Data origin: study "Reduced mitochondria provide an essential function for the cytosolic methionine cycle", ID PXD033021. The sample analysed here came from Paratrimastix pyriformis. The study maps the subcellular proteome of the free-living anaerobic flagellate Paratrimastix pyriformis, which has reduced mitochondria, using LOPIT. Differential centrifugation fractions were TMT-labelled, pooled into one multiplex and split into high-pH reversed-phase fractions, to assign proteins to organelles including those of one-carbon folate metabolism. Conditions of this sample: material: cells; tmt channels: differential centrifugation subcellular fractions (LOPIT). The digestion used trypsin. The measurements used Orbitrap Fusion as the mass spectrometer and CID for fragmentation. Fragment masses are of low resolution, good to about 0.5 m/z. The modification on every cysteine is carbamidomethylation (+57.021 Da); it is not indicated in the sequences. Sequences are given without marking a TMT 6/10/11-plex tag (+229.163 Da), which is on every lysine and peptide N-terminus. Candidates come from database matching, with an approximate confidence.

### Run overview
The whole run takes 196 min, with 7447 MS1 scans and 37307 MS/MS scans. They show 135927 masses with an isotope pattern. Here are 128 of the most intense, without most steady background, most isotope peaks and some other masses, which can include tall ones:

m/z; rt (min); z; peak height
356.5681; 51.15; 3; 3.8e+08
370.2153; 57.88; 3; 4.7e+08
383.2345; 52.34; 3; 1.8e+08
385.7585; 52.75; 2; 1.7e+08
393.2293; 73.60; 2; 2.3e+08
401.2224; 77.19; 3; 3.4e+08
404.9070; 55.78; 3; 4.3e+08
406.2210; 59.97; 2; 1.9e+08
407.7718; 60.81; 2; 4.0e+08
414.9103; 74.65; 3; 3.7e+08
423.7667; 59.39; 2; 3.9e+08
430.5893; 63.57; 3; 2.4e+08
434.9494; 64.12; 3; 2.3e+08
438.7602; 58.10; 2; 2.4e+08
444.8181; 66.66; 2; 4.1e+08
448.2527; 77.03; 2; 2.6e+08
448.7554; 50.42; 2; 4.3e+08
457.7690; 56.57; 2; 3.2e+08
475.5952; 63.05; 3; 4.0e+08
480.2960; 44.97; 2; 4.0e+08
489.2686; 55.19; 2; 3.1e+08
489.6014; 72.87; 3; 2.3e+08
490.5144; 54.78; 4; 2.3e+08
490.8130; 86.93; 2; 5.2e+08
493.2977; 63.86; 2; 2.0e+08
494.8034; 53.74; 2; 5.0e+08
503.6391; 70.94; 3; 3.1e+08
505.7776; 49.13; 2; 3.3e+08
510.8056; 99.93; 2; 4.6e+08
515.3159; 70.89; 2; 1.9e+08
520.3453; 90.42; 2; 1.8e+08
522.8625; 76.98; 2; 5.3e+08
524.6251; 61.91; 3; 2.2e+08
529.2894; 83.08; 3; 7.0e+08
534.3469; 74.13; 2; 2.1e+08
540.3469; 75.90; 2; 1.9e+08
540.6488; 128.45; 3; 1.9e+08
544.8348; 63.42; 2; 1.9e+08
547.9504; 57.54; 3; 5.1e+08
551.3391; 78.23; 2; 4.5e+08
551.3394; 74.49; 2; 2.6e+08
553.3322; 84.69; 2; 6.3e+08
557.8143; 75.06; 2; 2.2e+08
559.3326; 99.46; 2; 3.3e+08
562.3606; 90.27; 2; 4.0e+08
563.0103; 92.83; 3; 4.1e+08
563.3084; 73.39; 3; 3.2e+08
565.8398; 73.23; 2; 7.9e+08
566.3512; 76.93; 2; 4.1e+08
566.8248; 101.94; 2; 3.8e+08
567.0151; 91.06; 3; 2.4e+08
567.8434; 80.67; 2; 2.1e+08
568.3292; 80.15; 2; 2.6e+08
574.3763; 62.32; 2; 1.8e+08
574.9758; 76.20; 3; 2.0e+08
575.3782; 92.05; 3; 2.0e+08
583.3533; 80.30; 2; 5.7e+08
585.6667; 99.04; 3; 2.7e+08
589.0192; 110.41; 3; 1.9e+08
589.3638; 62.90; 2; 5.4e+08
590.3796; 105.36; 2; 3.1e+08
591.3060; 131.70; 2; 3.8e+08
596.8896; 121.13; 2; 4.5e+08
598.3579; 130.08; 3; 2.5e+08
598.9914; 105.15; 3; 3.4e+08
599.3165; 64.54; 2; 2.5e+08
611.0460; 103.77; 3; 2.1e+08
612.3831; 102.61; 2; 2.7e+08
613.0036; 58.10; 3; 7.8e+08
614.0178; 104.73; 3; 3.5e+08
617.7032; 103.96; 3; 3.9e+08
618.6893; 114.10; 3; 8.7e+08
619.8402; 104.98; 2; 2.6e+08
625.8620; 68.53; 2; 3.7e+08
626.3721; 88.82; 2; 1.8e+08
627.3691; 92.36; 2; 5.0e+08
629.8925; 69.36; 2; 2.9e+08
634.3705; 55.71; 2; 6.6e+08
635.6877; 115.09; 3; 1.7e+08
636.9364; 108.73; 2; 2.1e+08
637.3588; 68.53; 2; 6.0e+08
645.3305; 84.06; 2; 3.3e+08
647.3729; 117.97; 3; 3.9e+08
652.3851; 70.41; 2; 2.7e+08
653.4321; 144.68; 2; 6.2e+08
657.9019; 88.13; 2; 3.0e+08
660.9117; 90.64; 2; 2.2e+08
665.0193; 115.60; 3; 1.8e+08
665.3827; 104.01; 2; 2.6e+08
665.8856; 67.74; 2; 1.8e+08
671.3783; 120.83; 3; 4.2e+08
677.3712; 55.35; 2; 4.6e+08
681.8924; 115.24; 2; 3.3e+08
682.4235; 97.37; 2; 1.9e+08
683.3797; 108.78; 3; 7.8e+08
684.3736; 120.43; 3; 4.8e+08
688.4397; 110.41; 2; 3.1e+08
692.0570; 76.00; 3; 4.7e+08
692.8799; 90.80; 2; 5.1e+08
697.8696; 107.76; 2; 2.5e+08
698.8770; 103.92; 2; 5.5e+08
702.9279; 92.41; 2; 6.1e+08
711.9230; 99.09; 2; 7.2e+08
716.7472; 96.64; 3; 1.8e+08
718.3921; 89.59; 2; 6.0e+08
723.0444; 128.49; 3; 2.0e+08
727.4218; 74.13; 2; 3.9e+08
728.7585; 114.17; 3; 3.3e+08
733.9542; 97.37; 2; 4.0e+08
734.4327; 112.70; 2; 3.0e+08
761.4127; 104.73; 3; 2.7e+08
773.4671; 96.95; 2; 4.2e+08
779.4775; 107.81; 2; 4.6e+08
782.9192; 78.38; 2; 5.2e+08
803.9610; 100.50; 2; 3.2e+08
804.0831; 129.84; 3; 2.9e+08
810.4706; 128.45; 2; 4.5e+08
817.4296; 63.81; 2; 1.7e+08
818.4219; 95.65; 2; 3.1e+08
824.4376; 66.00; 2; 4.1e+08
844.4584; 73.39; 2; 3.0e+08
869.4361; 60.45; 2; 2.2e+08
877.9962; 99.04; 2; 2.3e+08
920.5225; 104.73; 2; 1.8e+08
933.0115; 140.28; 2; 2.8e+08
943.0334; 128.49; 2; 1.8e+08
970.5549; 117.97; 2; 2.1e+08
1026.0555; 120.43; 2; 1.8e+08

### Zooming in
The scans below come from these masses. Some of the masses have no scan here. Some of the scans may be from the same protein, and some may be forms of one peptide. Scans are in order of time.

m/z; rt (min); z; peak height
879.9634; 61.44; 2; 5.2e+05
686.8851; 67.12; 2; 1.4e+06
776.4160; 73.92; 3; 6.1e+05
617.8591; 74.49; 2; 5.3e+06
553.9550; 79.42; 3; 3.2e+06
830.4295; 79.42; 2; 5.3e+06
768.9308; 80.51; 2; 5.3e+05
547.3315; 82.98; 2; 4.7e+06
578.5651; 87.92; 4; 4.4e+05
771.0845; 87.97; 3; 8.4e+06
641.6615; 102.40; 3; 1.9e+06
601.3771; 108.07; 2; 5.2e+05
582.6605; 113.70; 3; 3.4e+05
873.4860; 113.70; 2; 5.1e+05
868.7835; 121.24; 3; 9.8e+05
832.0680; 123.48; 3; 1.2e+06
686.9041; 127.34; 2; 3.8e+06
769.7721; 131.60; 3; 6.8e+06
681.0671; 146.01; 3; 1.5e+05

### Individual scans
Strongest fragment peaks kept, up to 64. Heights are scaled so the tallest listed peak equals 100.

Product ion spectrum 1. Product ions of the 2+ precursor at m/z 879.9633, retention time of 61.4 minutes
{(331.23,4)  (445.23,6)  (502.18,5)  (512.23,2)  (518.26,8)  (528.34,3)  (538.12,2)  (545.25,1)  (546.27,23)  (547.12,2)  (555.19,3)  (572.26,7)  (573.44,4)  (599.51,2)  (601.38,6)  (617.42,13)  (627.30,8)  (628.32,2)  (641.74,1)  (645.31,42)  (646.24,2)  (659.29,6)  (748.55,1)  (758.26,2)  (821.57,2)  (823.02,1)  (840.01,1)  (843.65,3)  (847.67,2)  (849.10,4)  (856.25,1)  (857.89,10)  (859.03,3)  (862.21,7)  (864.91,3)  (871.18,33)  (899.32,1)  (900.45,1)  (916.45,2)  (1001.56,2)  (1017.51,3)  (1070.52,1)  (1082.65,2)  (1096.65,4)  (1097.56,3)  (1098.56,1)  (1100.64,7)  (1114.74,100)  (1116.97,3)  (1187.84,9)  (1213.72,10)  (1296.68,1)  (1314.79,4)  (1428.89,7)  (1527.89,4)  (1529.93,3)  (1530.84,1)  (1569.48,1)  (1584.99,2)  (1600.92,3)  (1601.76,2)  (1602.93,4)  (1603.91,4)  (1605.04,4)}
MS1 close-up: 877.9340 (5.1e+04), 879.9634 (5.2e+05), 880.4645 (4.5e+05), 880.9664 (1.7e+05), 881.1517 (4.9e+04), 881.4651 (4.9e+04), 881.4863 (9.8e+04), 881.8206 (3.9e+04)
Sequence: TNTVPTGTVSPGGEGR
Confidence: 0.99
From: G domain-containing protein (PAPYR_7809, A0ABQ8UC82)
What each peak is: 331.23 is b1, 445.23 is b2, 518.26 is a3, 528.34 is b3-H2O, 546.27 is b3, 547.12 is b3 isotope, 555.19 is y6-NH3, 572.26 is y6, 617.42 is a4, 627.30 is b4-H2O, 645.31 is b4, 646.24 is b4 isotope, 659.29 is y7, 758.26 is y8, 843.65 is b6, 871.18 is p-H2O++, 916.45 is y10, 1001.56 is b8, 1017.51 is y11, 1082.65 is b9-H2O, 1096.65 is y12-H2O, 1100.64 is b9, 1114.74 is y12, 1187.84 is b10, 1213.72 is y13, 1314.79 is y14, 1428.89 is y15, 1527.89 is b14, 1584.99 is b15

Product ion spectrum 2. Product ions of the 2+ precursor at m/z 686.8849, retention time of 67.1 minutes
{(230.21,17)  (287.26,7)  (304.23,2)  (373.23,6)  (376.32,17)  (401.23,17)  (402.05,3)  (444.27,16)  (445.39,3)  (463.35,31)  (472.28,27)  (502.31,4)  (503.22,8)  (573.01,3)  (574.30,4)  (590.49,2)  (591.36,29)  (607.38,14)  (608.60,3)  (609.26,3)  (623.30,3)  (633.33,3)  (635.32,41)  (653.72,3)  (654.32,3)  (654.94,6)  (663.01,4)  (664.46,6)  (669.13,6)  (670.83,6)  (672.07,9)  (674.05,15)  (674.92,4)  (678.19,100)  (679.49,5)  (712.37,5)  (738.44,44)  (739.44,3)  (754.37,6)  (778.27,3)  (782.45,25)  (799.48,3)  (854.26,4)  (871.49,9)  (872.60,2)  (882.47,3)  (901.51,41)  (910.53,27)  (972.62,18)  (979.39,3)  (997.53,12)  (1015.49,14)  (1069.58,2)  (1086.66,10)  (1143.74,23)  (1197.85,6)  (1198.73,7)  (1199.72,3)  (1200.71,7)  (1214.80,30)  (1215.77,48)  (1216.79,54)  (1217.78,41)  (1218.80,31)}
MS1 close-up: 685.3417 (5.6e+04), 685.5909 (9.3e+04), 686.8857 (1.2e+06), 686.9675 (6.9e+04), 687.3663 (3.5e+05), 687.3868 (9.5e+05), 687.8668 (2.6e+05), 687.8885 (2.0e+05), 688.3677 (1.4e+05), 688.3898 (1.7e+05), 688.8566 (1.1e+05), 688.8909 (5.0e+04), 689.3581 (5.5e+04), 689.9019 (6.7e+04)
Sequence: GNAYFQSK
Confidence: 0.99
From: Tetratricopeptide repeat protein (PAPYR_4070, A0ABQ8UPM0)
What each peak is: 287.26 is b1, 373.23 is a2, 376.32 is y1, 401.23 is b2, 402.05 is b2 isotope, 444.27 is a3, 463.35 is y2, 472.28 is b3, 574.30 is y3-NH3, 591.36 is y3, 607.38 is a4, 635.32 is b4, 678.19 is p-H2O++, 738.44 is y4, 739.44 is y4 isotope, 782.45 is b5, 882.47 is a6, 901.51 is y5, 910.53 is b6, 972.62 is y6, 997.53 is b7, 1069.58 is y7-NH3, 1086.66 is y7

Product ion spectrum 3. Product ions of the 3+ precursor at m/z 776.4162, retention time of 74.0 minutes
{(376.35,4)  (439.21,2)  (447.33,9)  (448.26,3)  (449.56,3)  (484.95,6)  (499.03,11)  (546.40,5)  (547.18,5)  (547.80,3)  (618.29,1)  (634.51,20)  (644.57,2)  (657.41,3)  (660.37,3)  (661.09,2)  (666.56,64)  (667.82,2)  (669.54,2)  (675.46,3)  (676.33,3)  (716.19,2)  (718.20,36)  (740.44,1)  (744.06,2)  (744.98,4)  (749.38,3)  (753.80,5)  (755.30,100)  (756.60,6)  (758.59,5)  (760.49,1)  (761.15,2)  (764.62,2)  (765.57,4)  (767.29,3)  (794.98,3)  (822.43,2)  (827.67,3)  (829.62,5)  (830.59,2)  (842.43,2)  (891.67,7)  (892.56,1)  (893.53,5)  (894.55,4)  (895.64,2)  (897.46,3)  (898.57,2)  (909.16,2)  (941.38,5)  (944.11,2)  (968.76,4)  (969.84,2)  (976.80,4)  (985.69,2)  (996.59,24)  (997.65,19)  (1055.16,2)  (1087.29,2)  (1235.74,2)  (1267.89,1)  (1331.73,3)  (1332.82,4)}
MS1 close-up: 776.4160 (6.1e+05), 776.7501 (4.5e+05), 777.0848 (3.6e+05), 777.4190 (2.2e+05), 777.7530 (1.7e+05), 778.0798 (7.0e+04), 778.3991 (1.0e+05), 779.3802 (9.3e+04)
Sequence: EREPGVVPPEDAM[+15.9949]EVAK
Confidence: 0.99
From: Actin-related protein 3 (PAPYR_697, A0ABQ8UU89)
What each peak is: 376.35 is y1, 447.33 is y2, 448.26 is y2 isotope, 499.03 is b7++, 546.40 is y3, 660.37 is b10++, 666.56 is y10++, 675.46 is y4, 718.20 is b11++, 765.57 is y12++, 822.43 is y5, 891.67 is b14++, 893.53 is y6, 897.46 is b6, 898.57 is b6 isotope, 996.59 is b7, 997.65 is b7 isotope, 1331.73 is y10

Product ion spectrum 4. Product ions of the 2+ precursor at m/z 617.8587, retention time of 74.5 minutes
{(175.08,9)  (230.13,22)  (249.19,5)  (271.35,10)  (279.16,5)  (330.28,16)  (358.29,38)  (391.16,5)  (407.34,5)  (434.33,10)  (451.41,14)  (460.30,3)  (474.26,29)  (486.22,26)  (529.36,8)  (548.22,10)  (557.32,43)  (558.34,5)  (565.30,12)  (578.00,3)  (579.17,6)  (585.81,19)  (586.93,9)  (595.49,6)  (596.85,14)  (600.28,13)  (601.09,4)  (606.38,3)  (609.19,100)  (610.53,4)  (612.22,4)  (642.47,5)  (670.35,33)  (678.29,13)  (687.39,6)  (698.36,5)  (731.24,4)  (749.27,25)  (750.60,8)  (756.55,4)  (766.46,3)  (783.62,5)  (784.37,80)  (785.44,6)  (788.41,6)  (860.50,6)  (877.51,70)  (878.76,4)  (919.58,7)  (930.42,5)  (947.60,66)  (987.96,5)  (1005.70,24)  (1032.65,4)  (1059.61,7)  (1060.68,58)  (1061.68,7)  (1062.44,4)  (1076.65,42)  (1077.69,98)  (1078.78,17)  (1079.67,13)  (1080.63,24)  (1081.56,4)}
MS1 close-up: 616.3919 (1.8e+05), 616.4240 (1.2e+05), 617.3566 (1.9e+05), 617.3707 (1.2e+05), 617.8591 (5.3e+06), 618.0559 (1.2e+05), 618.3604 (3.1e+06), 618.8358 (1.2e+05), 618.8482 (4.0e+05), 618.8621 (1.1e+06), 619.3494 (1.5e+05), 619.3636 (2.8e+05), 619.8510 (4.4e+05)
Sequence: QQALNYLR
Confidence: 0.99
From: Charged multivesicular body protein 1 (PAPYR_7434, A0ABQ8UG87)
What each peak is: 175.08 is y1, 330.28 is a1, 358.29 is b1, 434.33 is y3-NH3, 451.41 is y3, 486.22 is b2, 529.36 is a3, 548.22 is y4-NH3, 557.32 is b3, 558.34 is b3 isotope, 565.30 is y4, 609.19 is p-H2O++, 642.47 is a4, 670.35 is b4, 678.29 is y5, 749.27 is y6, 766.46 is b5-H2O, 784.37 is b5, 785.44 is b5 isotope, 860.50 is y7-NH3, 877.51 is y7, 919.58 is a6, 930.42 is b6-NH3, 947.60 is b6, 1032.65 is a7, 1060.68 is b7, 1061.68 is b7 isotope

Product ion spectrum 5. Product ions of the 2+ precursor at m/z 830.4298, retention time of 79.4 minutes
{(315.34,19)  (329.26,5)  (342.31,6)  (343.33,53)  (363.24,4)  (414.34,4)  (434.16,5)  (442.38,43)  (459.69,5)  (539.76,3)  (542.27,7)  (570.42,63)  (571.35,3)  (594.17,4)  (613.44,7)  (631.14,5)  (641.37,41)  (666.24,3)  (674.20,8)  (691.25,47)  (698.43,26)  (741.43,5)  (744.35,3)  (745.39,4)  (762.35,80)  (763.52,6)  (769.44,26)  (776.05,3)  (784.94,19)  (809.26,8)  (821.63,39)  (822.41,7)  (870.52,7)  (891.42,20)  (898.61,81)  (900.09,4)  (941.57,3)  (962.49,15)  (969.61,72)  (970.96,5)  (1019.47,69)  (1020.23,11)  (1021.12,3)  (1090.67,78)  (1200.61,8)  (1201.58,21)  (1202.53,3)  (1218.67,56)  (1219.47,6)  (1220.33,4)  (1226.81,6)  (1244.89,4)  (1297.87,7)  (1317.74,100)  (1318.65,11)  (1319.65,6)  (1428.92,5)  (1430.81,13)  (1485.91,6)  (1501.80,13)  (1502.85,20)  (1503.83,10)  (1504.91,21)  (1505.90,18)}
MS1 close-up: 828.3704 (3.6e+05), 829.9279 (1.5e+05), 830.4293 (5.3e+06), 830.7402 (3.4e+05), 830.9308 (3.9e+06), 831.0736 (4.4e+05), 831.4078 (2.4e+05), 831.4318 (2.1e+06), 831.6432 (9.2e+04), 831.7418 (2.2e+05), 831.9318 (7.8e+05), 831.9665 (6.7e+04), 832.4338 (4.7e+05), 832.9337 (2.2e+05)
Sequence: IVQAGAEAPCAMGR
Confidence: 0.99
From: Nitroreductase domain-containing protein (PAPYR_6987, A0ABQ8UE01)
What each peak is: 315.34 is a1, 343.33 is b1, 363.24 is y3, 414.34 is a2, 434.16 is y4, 442.38 is b2, 570.42 is b3, 571.35 is b3 isotope, 594.17 is y5, 613.44 is a4, 641.37 is b4, 691.25 is y6, 698.43 is b5, 741.43 is a6, 744.35 is y7-H2O, 745.39 is y7-NH3, 762.35 is y7, 763.52 is y7 isotope, 769.44 is b6, 821.63 is p-H2O++, 870.52 is a7, 891.42 is y8, 898.61 is b7, 941.57 is a8, 962.49 is y9, 969.61 is b8, 1019.47 is y10, 1090.67 is y11, 1200.61 is y12-H2O, 1201.58 is y12-NH3, 1202.53 is y12-NH3 isotope, 1218.67 is y12, 1226.81 is b10, 1317.74 is y13, 1318.65 is y13 isotope, 1485.91 is b13

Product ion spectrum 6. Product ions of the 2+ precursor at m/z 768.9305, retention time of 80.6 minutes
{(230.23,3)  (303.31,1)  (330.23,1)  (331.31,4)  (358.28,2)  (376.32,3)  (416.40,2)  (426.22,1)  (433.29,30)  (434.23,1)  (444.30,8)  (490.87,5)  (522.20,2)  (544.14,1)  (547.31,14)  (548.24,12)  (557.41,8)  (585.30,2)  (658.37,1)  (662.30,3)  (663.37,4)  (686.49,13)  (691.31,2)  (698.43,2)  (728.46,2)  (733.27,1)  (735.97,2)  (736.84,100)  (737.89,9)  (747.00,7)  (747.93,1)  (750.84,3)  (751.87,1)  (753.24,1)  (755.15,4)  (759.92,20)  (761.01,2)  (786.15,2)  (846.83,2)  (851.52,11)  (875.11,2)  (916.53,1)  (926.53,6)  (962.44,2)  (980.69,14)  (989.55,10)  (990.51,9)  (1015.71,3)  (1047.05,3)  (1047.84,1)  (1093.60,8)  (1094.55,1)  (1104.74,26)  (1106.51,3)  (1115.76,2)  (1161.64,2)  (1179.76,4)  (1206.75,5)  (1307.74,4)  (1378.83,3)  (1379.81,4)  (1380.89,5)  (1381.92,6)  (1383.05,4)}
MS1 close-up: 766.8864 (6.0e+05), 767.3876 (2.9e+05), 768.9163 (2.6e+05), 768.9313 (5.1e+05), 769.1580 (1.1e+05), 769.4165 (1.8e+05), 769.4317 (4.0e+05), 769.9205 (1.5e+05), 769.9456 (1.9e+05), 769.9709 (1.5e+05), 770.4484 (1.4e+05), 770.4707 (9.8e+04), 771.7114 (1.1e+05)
Sequence: TILESTDDGK
Confidence: 0.99
From: Tetratricopeptide repeat protein (PAPYR_4070, A0ABQ8UPM0)
What each peak is: 303.31 is a1, 331.31 is b1, 358.28 is y1-H2O, 376.32 is y1, 433.29 is y2, 434.23 is y2 isotope, 444.30 is b2, 490.87 is y7++, 547.31 is y8++, 557.41 is b3, 663.37 is y4, 686.49 is b4, 759.92 is p-H2O++, 851.52 is y6, 980.69 is y7, 989.55 is b7, 1093.60 is y8, 1094.55 is y8 isotope, 1104.74 is b8, 1161.64 is b9, 1206.75 is y9

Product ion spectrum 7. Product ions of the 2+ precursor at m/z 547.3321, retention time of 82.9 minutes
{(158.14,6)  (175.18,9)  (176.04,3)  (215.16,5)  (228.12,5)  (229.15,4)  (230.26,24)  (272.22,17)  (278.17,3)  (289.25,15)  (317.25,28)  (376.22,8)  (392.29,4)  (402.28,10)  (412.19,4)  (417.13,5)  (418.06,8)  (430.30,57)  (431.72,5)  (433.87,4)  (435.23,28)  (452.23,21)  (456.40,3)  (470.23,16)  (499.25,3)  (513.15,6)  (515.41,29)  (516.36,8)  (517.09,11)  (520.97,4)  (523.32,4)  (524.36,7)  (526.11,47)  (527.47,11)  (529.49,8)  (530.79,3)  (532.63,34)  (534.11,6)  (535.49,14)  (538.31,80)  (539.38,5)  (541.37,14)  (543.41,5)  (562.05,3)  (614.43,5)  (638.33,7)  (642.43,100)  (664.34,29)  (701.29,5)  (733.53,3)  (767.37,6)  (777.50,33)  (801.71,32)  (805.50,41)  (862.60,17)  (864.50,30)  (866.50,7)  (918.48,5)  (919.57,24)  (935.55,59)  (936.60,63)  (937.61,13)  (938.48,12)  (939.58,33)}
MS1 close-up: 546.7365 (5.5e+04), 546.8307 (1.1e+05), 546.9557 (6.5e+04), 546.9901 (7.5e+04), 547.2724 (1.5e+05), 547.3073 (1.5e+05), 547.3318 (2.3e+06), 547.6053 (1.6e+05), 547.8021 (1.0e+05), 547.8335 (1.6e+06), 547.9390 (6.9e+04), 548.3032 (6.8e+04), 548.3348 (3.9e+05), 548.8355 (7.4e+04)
Sequence: SLLVYGGR
Confidence: 0.95
From: Uncharacterized protein (PAPYR_7772, A0ABQ8UHE5)
What each peak is: 158.14 is y1-NH3, 175.18 is y1, 215.16 is y2-NH3, 272.22 is y3-NH3, 289.25 is a1 or y3, 317.25 is b1, 402.28 is a2, 430.30 is b2, 435.23 is y4-NH3, 452.23 is y4, 515.41 is a3, 538.31 is p-H2O++, 543.41 is b3, 614.43 is a4, 642.43 is b4, 664.34 is y6, 777.50 is y7, 805.50 is b5, 862.60 is b6, 919.57 is b7

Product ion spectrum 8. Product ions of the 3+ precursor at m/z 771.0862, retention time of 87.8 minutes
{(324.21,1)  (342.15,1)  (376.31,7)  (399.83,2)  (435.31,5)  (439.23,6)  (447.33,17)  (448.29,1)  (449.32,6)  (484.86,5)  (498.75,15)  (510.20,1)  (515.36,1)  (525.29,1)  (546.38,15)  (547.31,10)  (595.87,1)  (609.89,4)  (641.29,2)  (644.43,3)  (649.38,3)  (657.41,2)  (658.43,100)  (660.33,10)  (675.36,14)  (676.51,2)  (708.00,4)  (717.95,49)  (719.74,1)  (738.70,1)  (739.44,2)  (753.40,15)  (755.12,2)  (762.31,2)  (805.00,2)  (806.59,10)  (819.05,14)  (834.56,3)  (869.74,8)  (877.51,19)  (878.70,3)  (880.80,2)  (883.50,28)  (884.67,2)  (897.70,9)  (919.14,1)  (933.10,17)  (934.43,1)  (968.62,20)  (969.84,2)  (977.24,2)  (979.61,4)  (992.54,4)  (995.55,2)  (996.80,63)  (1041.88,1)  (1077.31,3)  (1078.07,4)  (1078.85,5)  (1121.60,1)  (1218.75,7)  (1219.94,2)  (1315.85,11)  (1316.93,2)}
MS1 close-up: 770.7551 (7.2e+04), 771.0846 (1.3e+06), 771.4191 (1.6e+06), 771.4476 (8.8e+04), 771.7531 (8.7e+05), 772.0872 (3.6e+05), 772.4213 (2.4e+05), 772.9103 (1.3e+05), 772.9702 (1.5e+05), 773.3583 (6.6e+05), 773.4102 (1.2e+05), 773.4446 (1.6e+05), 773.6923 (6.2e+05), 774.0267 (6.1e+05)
Relative to scan 3, the neutral mass is about 15.99 Da lighter. The peaks in common include scan 3's b7, b7++, b10++, b11++, y1, y2, y3 and y4. Moved by the same mass, divided by the ion's charge: scan 3's b14++ to 883.50, y5 to 806.59, y6 to 877.51, y10 to 1315.85, y10++ to 658.43.
Sequence: EREPGVVPPEDAMEVAK
Confidence: 0.99
From: Actin-related protein 3 (PAPYR_697, A0ABQ8UU89)
What each peak is: 376.31 is y1, 439.23 is y6++, 447.33 is y2, 448.29 is y2 isotope, 449.32 is b6++, 498.75 is b7++, 546.38 is y3, 609.89 is y9++, 644.43 is b3, 649.38 is y10-H2O++, 657.41 is y4-H2O, 658.43 is y10++, 660.33 is b10++, 675.36 is y4, 676.51 is y4 isotope, 708.00 is y11++, 717.95 is b11++, 753.40 is b12++, 806.59 is y5, 819.05 is b13++, 834.56 is y14++, 877.51 is y6, 878.70 is y6 isotope, 883.50 is b14++, 897.70 is b6, 933.10 is b15++, 979.61 is b7-NH3, 992.54 is y7, 996.80 is b7, 1121.60 is y8, 1218.75 is y9, 1219.94 is y9 isotope, 1315.85 is y10, 1316.93 is y10 isotope

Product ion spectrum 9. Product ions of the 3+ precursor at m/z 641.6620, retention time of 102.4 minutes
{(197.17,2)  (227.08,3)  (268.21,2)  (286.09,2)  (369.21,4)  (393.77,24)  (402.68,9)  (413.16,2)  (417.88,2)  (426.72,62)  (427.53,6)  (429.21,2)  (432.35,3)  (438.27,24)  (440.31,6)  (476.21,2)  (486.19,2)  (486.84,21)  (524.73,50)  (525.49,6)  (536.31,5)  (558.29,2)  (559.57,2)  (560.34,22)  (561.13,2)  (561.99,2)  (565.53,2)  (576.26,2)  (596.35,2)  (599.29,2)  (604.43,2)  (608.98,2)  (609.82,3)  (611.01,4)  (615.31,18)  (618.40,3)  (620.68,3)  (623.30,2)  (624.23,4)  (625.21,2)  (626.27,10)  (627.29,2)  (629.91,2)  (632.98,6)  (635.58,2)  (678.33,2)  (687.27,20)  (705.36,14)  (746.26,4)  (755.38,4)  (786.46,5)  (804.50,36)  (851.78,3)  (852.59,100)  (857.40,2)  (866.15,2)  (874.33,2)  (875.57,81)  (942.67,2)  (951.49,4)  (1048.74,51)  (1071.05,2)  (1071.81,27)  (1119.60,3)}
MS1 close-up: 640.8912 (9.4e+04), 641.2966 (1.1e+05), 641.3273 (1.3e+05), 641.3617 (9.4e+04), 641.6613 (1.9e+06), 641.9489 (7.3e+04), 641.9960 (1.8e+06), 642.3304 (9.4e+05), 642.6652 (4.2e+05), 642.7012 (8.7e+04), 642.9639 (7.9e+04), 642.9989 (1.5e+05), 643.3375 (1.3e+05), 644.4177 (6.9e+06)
Sequence: SDWSVAPVPEWAGHR
Confidence: 0.99
From: DUF1349 domain-containing protein (PAPYR_1843, A0ABQ8URG3)
What each peak is: 369.21 is y3, 402.68 is b5++, 426.72 is y7++, 432.35 is b2, 438.27 is b6++, 440.31 is y4, 476.21 is y8++, 486.84 is b7++, 524.73 is y9++, 560.34 is y10++, 609.82 is y11++, 618.40 is b3, 626.27 is y5, 627.29 is y5 isotope, 687.27 is b4-H2O, 705.36 is b4, 755.38 is y6, 786.46 is b5-H2O, 804.50 is b5, 852.59 is y7, 866.15 is b14-H2O++, 875.57 is b6, 951.49 is y8, 1048.74 is y9, 1071.81 is b8, 1119.60 is y10

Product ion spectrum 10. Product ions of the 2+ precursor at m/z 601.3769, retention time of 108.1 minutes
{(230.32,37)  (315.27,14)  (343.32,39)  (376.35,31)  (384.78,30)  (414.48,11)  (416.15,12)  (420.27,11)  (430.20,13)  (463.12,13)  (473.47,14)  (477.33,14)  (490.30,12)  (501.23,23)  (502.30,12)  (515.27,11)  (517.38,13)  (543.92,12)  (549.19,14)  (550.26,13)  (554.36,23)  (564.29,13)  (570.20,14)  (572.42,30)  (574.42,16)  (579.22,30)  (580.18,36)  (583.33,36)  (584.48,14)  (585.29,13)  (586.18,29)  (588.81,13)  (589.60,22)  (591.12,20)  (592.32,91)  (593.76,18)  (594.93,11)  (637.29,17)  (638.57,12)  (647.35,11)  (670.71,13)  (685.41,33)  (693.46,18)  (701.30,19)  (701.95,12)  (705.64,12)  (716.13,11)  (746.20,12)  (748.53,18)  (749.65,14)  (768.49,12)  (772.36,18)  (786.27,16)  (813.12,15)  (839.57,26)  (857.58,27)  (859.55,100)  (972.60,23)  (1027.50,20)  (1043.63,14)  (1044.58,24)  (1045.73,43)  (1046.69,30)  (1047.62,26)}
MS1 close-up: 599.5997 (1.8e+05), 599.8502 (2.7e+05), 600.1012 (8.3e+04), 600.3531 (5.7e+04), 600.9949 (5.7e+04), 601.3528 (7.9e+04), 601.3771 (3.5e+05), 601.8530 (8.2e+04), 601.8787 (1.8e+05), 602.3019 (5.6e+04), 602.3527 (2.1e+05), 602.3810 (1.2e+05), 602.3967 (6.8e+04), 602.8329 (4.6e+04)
Sequence: LSAALTALGR
Confidence: 0.99
From: Uncharacterized protein (PAPYR_3520, A0ABQ8URY4)
What each peak is: 315.27 is a1, 343.32 is b1, 416.15 is y4, 430.20 is b2, 473.47 is a3, 501.23 is b3, 517.38 is y5, 554.36 is b4-H2O, 572.42 is b4, 592.32 is p-H2O++, 685.41 is b5, 701.30 is y7, 768.49 is b6-H2O, 772.36 is y8, 839.57 is b7-H2O, 857.58 is b7, 859.55 is y9, 1027.50 is b9

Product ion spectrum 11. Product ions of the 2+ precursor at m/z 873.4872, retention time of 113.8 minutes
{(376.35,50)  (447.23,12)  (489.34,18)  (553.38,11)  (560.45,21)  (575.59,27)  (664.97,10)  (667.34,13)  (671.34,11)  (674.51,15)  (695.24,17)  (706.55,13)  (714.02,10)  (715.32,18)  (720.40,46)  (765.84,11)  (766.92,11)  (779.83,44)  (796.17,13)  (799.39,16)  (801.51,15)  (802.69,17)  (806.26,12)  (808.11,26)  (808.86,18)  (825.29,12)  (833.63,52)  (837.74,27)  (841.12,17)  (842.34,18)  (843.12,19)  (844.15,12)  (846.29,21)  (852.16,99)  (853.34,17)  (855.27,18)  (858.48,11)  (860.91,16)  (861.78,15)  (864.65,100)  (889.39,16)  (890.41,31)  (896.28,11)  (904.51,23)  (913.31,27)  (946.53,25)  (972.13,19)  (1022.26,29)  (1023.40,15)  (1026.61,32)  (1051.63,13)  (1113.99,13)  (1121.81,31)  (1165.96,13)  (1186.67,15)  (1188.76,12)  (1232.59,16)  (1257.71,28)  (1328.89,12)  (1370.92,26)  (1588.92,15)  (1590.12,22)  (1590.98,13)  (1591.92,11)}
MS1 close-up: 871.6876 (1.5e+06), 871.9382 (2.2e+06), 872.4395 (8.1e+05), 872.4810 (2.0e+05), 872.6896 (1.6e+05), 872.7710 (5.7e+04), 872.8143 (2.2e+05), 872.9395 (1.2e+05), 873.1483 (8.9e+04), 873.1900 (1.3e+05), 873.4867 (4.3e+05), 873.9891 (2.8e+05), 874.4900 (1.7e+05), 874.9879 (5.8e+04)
Sequence: TSYNFALCAIK
Confidence: 0.99
From: Tetratricopeptide repeat protein (PAPYR_4070, A0ABQ8UPM0)
What each peak is: 376.35 is y1, 489.34 is y2, 553.38 is a3, 560.45 is y3, 664.97 is y9++, 667.34 is a4, 695.24 is b4, 720.40 is y4, 833.63 is y5, 842.34 is b5, 864.65 is p-H2O++, 904.51 is y6, 1026.61 is b7, 1051.63 is y7, 1165.96 is y8, 1186.67 is b8, 1257.71 is b9, 1328.89 is y9, 1370.92 is b10

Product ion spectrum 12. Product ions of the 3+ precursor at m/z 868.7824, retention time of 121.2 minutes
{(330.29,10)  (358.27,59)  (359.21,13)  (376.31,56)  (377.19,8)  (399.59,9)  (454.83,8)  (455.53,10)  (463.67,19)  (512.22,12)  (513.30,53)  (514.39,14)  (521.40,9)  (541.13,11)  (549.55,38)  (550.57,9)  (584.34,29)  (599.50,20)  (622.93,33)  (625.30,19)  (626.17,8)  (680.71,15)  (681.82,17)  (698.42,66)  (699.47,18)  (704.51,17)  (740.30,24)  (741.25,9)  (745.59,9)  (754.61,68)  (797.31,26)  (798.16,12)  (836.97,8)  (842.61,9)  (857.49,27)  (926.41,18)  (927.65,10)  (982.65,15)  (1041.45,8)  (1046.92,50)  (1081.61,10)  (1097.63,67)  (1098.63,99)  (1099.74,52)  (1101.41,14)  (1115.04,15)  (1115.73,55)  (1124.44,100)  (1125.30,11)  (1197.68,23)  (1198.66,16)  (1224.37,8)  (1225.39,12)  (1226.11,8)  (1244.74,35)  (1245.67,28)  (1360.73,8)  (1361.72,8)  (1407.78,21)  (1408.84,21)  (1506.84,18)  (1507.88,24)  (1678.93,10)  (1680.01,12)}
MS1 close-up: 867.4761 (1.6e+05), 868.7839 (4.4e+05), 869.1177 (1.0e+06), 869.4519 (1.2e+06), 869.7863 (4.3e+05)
Sequence: QPGLEDLDFYVGDEVNAHK
Confidence: 0.99
From: Actin-related protein 3 (PAPYR_697, A0ABQ8UU89)
What each peak is: 330.29 is a1, 358.27 is b1, 359.21 is b1 isotope, 376.31 is y1, 377.19 is y1 isotope, 512.22 is b3, 513.30 is y2, 514.39 is y2 isotope, 521.40 is y7++, 584.34 is y3, 599.50 is y9++, 622.93 is b9++, 625.30 is b4, 626.17 is b4 isotope, 698.42 is y4, 699.47 is y4 isotope, 704.51 is b10++, 754.61 is y11++ or b5, 797.31 is y5, 798.16 is y5 isotope, 926.41 is y6 or y14++, 982.65 is b7, 1041.45 is y7, 1046.92 is y16++ or b17++, 1081.61 is y8-NH3, 1097.63 is b8, 1098.63 is y8, 1099.74 is y8 isotope, 1115.04 is b18++, 1124.44 is y18++, 1197.68 is y9, 1198.66 is y9 isotope, 1244.74 is b9, 1245.67 is b9 isotope, 1360.73 is y10, 1361.72 is y10 isotope, 1407.78 is b10, 1408.84 is b10 isotope, 1506.84 is b11, 1507.88 is y11, 1678.93 is b13, 1680.01 is b13 isotope

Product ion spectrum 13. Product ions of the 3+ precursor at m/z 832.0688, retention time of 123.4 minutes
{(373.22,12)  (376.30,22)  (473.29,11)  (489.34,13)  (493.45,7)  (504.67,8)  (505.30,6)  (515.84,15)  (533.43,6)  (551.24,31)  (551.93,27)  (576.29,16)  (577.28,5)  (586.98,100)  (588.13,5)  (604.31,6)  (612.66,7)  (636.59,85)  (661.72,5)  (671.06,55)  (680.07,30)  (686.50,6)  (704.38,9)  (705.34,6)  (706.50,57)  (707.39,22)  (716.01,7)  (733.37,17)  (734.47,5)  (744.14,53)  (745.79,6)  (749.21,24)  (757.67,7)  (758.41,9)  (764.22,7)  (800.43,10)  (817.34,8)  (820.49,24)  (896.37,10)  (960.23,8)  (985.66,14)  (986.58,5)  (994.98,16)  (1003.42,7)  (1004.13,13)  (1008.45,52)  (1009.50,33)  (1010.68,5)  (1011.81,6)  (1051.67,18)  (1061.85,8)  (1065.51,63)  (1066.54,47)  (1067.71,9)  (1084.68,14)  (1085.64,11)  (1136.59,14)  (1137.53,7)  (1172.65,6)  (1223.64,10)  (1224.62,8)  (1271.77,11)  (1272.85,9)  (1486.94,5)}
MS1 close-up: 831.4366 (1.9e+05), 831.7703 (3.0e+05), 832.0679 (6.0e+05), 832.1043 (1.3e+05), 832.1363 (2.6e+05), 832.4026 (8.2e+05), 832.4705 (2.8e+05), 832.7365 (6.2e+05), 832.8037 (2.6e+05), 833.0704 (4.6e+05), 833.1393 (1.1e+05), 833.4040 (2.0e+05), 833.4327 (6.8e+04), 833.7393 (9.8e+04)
Sequence: VCPFPAEAAVSAGPFCCAPTR
Confidence: 0.99
From: DUF1349 domain-containing protein (PAPYR_1843, A0ABQ8URG3)
What each peak is: 373.22 is y3, 489.34 is b2, 504.67 is y8++, 515.84 is b7++, 533.43 is y9++, 586.98 is b9++, 604.31 is y5, 636.59 is b10++, 661.72 is y12++, 671.06 is b11-H2O++, 680.07 is b11++, 706.50 is b12-H2O++, 744.14 is b13++, 764.22 is y6, 1003.42 is y19++, 1008.45 is y8, 1009.50 is y8 isotope, 1061.85 is b18++, 1065.51 is y9, 1066.54 is y9 isotope, 1136.59 is y10, 1137.53 is y10 isotope, 1172.65 is b9, 1223.64 is y11, 1224.62 is y11 isotope, 1271.77 is b10, 1272.85 is b10 isotope, 1486.94 is b13

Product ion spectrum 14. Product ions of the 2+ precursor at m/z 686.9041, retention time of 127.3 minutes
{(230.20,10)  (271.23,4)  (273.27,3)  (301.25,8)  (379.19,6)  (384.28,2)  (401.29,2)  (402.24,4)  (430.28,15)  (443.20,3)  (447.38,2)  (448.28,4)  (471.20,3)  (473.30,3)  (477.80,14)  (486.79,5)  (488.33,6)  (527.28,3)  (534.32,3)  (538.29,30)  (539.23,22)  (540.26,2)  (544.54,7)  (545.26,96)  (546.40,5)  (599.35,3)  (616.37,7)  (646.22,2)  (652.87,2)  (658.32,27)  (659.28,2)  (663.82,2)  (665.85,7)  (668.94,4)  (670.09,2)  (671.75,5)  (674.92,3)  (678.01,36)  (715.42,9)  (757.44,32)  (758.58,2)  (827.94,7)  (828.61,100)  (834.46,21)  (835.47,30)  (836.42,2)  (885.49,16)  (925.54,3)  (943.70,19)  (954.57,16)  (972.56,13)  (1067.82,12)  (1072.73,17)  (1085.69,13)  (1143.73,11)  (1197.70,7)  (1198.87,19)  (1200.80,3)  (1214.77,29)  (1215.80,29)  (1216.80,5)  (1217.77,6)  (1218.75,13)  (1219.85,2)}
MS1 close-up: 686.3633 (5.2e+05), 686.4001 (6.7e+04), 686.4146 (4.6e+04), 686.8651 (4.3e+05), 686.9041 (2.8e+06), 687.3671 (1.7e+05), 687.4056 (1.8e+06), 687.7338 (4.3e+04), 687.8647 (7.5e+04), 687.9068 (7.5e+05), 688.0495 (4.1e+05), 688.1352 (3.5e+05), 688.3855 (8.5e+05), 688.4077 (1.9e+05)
Sequence: AEDLVQSLLR
Confidence: 0.99
From: Uncharacterized protein (PAPYR_7772, A0ABQ8UHE5)
What each peak is: 271.23 is y2-NH3, 273.27 is a1, 301.25 is b1, 384.28 is y3-NH3, 401.29 is y3, 402.24 is a2, 430.28 is b2, 488.33 is y4, 527.28 is b3-H2O, 545.26 is b3, 546.40 is b3 isotope, 599.35 is y5-NH3, 616.37 is y5, 658.32 is b4, 659.28 is b4 isotope, 678.01 is p-H2O++, 715.42 is y6, 757.44 is b5, 758.58 is b5 isotope, 828.61 is y7, 885.49 is b6, 925.54 is y8-H2O, 943.70 is y8, 954.57 is b7-H2O, 972.56 is b7, 1067.82 is b8-H2O, 1072.73 is y9, 1085.69 is b8, 1198.87 is b9

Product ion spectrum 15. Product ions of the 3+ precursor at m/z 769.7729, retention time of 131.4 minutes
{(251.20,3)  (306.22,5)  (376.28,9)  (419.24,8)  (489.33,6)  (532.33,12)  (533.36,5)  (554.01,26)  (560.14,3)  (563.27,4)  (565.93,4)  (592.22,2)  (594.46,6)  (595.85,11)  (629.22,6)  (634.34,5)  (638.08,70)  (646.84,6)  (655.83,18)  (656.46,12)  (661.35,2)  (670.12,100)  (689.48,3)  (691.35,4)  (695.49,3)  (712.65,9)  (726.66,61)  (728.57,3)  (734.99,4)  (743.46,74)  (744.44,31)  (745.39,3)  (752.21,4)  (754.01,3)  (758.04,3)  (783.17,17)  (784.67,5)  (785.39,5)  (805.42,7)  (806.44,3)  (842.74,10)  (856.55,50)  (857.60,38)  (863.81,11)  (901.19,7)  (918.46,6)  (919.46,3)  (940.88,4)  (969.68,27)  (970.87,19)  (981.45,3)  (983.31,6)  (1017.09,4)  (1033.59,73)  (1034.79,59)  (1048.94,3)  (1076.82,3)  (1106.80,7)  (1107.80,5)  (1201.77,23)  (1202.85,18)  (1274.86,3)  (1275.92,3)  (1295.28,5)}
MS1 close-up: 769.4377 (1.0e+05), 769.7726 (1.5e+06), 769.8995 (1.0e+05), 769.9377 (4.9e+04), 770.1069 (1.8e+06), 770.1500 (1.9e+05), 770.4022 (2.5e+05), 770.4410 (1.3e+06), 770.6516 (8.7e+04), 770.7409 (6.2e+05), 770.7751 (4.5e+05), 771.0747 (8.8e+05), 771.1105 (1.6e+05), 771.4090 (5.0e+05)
Sequence: LGYAGNLDPAHIIPTVVATR
Confidence: 0.99
From: Actin-related protein 3 (PAPYR_697, A0ABQ8UU89)
What each peak is: 554.01 is y10++, 563.27 is b3, 634.34 is b4, 638.08 is y12++, 655.83 is y19+++, 670.12 is b11++, 691.35 is b5, 695.49 is y13++, 726.66 is b12++, 743.46 is y7, 744.44 is y7 isotope, 752.21 is y14++, 783.17 is b13++, 805.42 is b6, 806.44 is b6 isotope, 856.55 is y8, 918.46 is b7, 919.46 is b7 isotope, 969.68 is y9, 970.87 is y9 isotope, 983.31 is y19++, 1033.59 is b8, 1034.79 is b8 isotope, 1106.80 is y10, 1107.80 is y10 isotope, 1201.77 is b10, 1202.85 is b10 isotope, 1274.86 is y12

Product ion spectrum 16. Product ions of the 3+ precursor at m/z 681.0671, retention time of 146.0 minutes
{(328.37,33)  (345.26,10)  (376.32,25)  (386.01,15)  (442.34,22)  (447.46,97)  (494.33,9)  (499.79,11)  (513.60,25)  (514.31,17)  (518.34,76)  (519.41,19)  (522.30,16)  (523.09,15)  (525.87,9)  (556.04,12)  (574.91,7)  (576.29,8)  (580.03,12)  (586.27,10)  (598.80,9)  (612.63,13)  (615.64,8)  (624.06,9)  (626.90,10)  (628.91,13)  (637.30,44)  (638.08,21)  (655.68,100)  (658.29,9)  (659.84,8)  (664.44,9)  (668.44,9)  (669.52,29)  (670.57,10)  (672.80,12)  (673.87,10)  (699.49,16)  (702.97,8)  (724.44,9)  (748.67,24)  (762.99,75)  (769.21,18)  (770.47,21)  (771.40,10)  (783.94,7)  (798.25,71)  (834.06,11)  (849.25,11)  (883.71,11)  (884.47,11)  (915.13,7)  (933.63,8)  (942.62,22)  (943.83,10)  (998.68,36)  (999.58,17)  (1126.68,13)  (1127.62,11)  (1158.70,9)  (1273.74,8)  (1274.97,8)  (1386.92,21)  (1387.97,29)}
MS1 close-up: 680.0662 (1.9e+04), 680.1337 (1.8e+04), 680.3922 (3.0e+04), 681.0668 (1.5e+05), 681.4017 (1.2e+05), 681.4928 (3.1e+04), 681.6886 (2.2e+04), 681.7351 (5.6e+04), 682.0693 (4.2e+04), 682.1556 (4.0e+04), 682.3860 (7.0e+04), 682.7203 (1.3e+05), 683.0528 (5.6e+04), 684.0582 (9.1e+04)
Sequence: DLQLALDQFLHAAK
Confidence: 0.99
From: Uncharacterized protein (PAPYR_7772, A0ABQ8UHE5)
What each peak is: 328.37 is y4++, 345.26 is b1, 376.32 is y1, 447.46 is y2, 499.79 is b7++, 518.34 is y3, 519.41 is y3 isotope, 522.30 is y7++, 580.03 is y8++, 586.27 is b3, 637.30 is b9++, 655.68 is y4, 699.49 is b4, 770.47 is b5, 771.40 is b5 isotope, 798.25 is b12++, 849.25 is y13++, 883.71 is b6, 998.68 is b7, 999.58 is b7 isotope, 1126.68 is b8, 1127.62 is b8 isotope, 1158.70 is y8, 1273.74 is b9, 1386.92 is b10

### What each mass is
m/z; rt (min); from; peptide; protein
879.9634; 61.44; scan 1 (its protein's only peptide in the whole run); TNTVPTGTVSPGGEGR; G domain-containing protein (A0ABQ8UC82) (rests on one peptide)
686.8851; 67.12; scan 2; GNAYFQSK; Tetratricopeptide repeat protein (A0ABQ8UPM0)
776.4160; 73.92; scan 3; EREPGVVPPEDAM[+15.9949]EVAK; Actin-related protein 3 (A0ABQ8UU89)
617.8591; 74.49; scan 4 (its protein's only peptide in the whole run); QQALNYLR; Charged multivesicular body protein 1 (A0ABQ8UG87) (rests on one peptide)
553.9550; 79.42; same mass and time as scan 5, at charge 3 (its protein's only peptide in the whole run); IVQAGAEAPCAMGR; Nitroreductase domain-containing protein (A0ABQ8UE01) (rests on one peptide)
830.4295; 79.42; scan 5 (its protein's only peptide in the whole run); IVQAGAEAPCAMGR; Nitroreductase domain-containing protein (A0ABQ8UE01) (rests on one peptide)
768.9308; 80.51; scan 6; TILESTDDGK; Tetratricopeptide repeat protein (A0ABQ8UPM0)
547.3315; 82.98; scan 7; SLLVYGGR; Uncharacterized protein (A0ABQ8UHE5)
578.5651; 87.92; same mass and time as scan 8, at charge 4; EREPGVVPPEDAMEVAK; Actin-related protein 3 (A0ABQ8UU89)
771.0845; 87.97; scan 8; EREPGVVPPEDAMEVAK; Actin-related protein 3 (A0ABQ8UU89)
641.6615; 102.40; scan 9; SDWSVAPVPEWAGHR; DUF1349 domain-containing protein (A0ABQ8URG3)
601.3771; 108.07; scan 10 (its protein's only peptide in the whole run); LSAALTALGR; Uncharacterized protein (A0ABQ8URY4) (rests on one peptide)
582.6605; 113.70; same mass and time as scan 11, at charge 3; TSYNFALCAIK; Tetratricopeptide repeat protein (A0ABQ8UPM0)
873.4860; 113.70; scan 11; TSYNFALCAIK; Tetratricopeptide repeat protein (A0ABQ8UPM0)
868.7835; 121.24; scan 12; QPGLEDLDFYVGDEVNAHK; Actin-related protein 3 (A0ABQ8UU89)
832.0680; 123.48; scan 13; VCPFPAEAAVSAGPFCCAPTR; DUF1349 domain-containing protein (A0ABQ8URG3)
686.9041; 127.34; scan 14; AEDLVQSLLR; Uncharacterized protein (A0ABQ8UHE5)
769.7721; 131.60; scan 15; LGYAGNLDPAHIIPTVVATR; Actin-related protein 3 (A0ABQ8UU89)
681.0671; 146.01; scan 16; DLQLALDQFLHAAK; Uncharacterized protein (A0ABQ8UHE5)

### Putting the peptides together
- Scans 2, 6 and 11: 3 peptides of Tetratricopeptide repeat protein (PAPYR_4070, A0ABQ8UPM0). These scans cover residues 54-64, 93-100 and 114-123 of its 506 residues.
- Scans 3, 8, 12 and 15: 3 peptides of Actin-related protein 3 (PAPYR_697, A0ABQ8UU89). These scans cover residues 18-37, 48-66 and 207-223 of its 414 residues.
- Scans 7, 14 and 16: 3 peptides of Uncharacterized protein (PAPYR_7772, A0ABQ8UHE5). These scans cover residues 650-657, 1096-1105 and 1425-1438 of its 1526 residues.
- Scans 9 and 13: 2 peptides of DUF1349 domain-containing protein (PAPYR_1843, A0ABQ8URG3). These scans cover residues 121-135 and 165-185 of its 205 residues.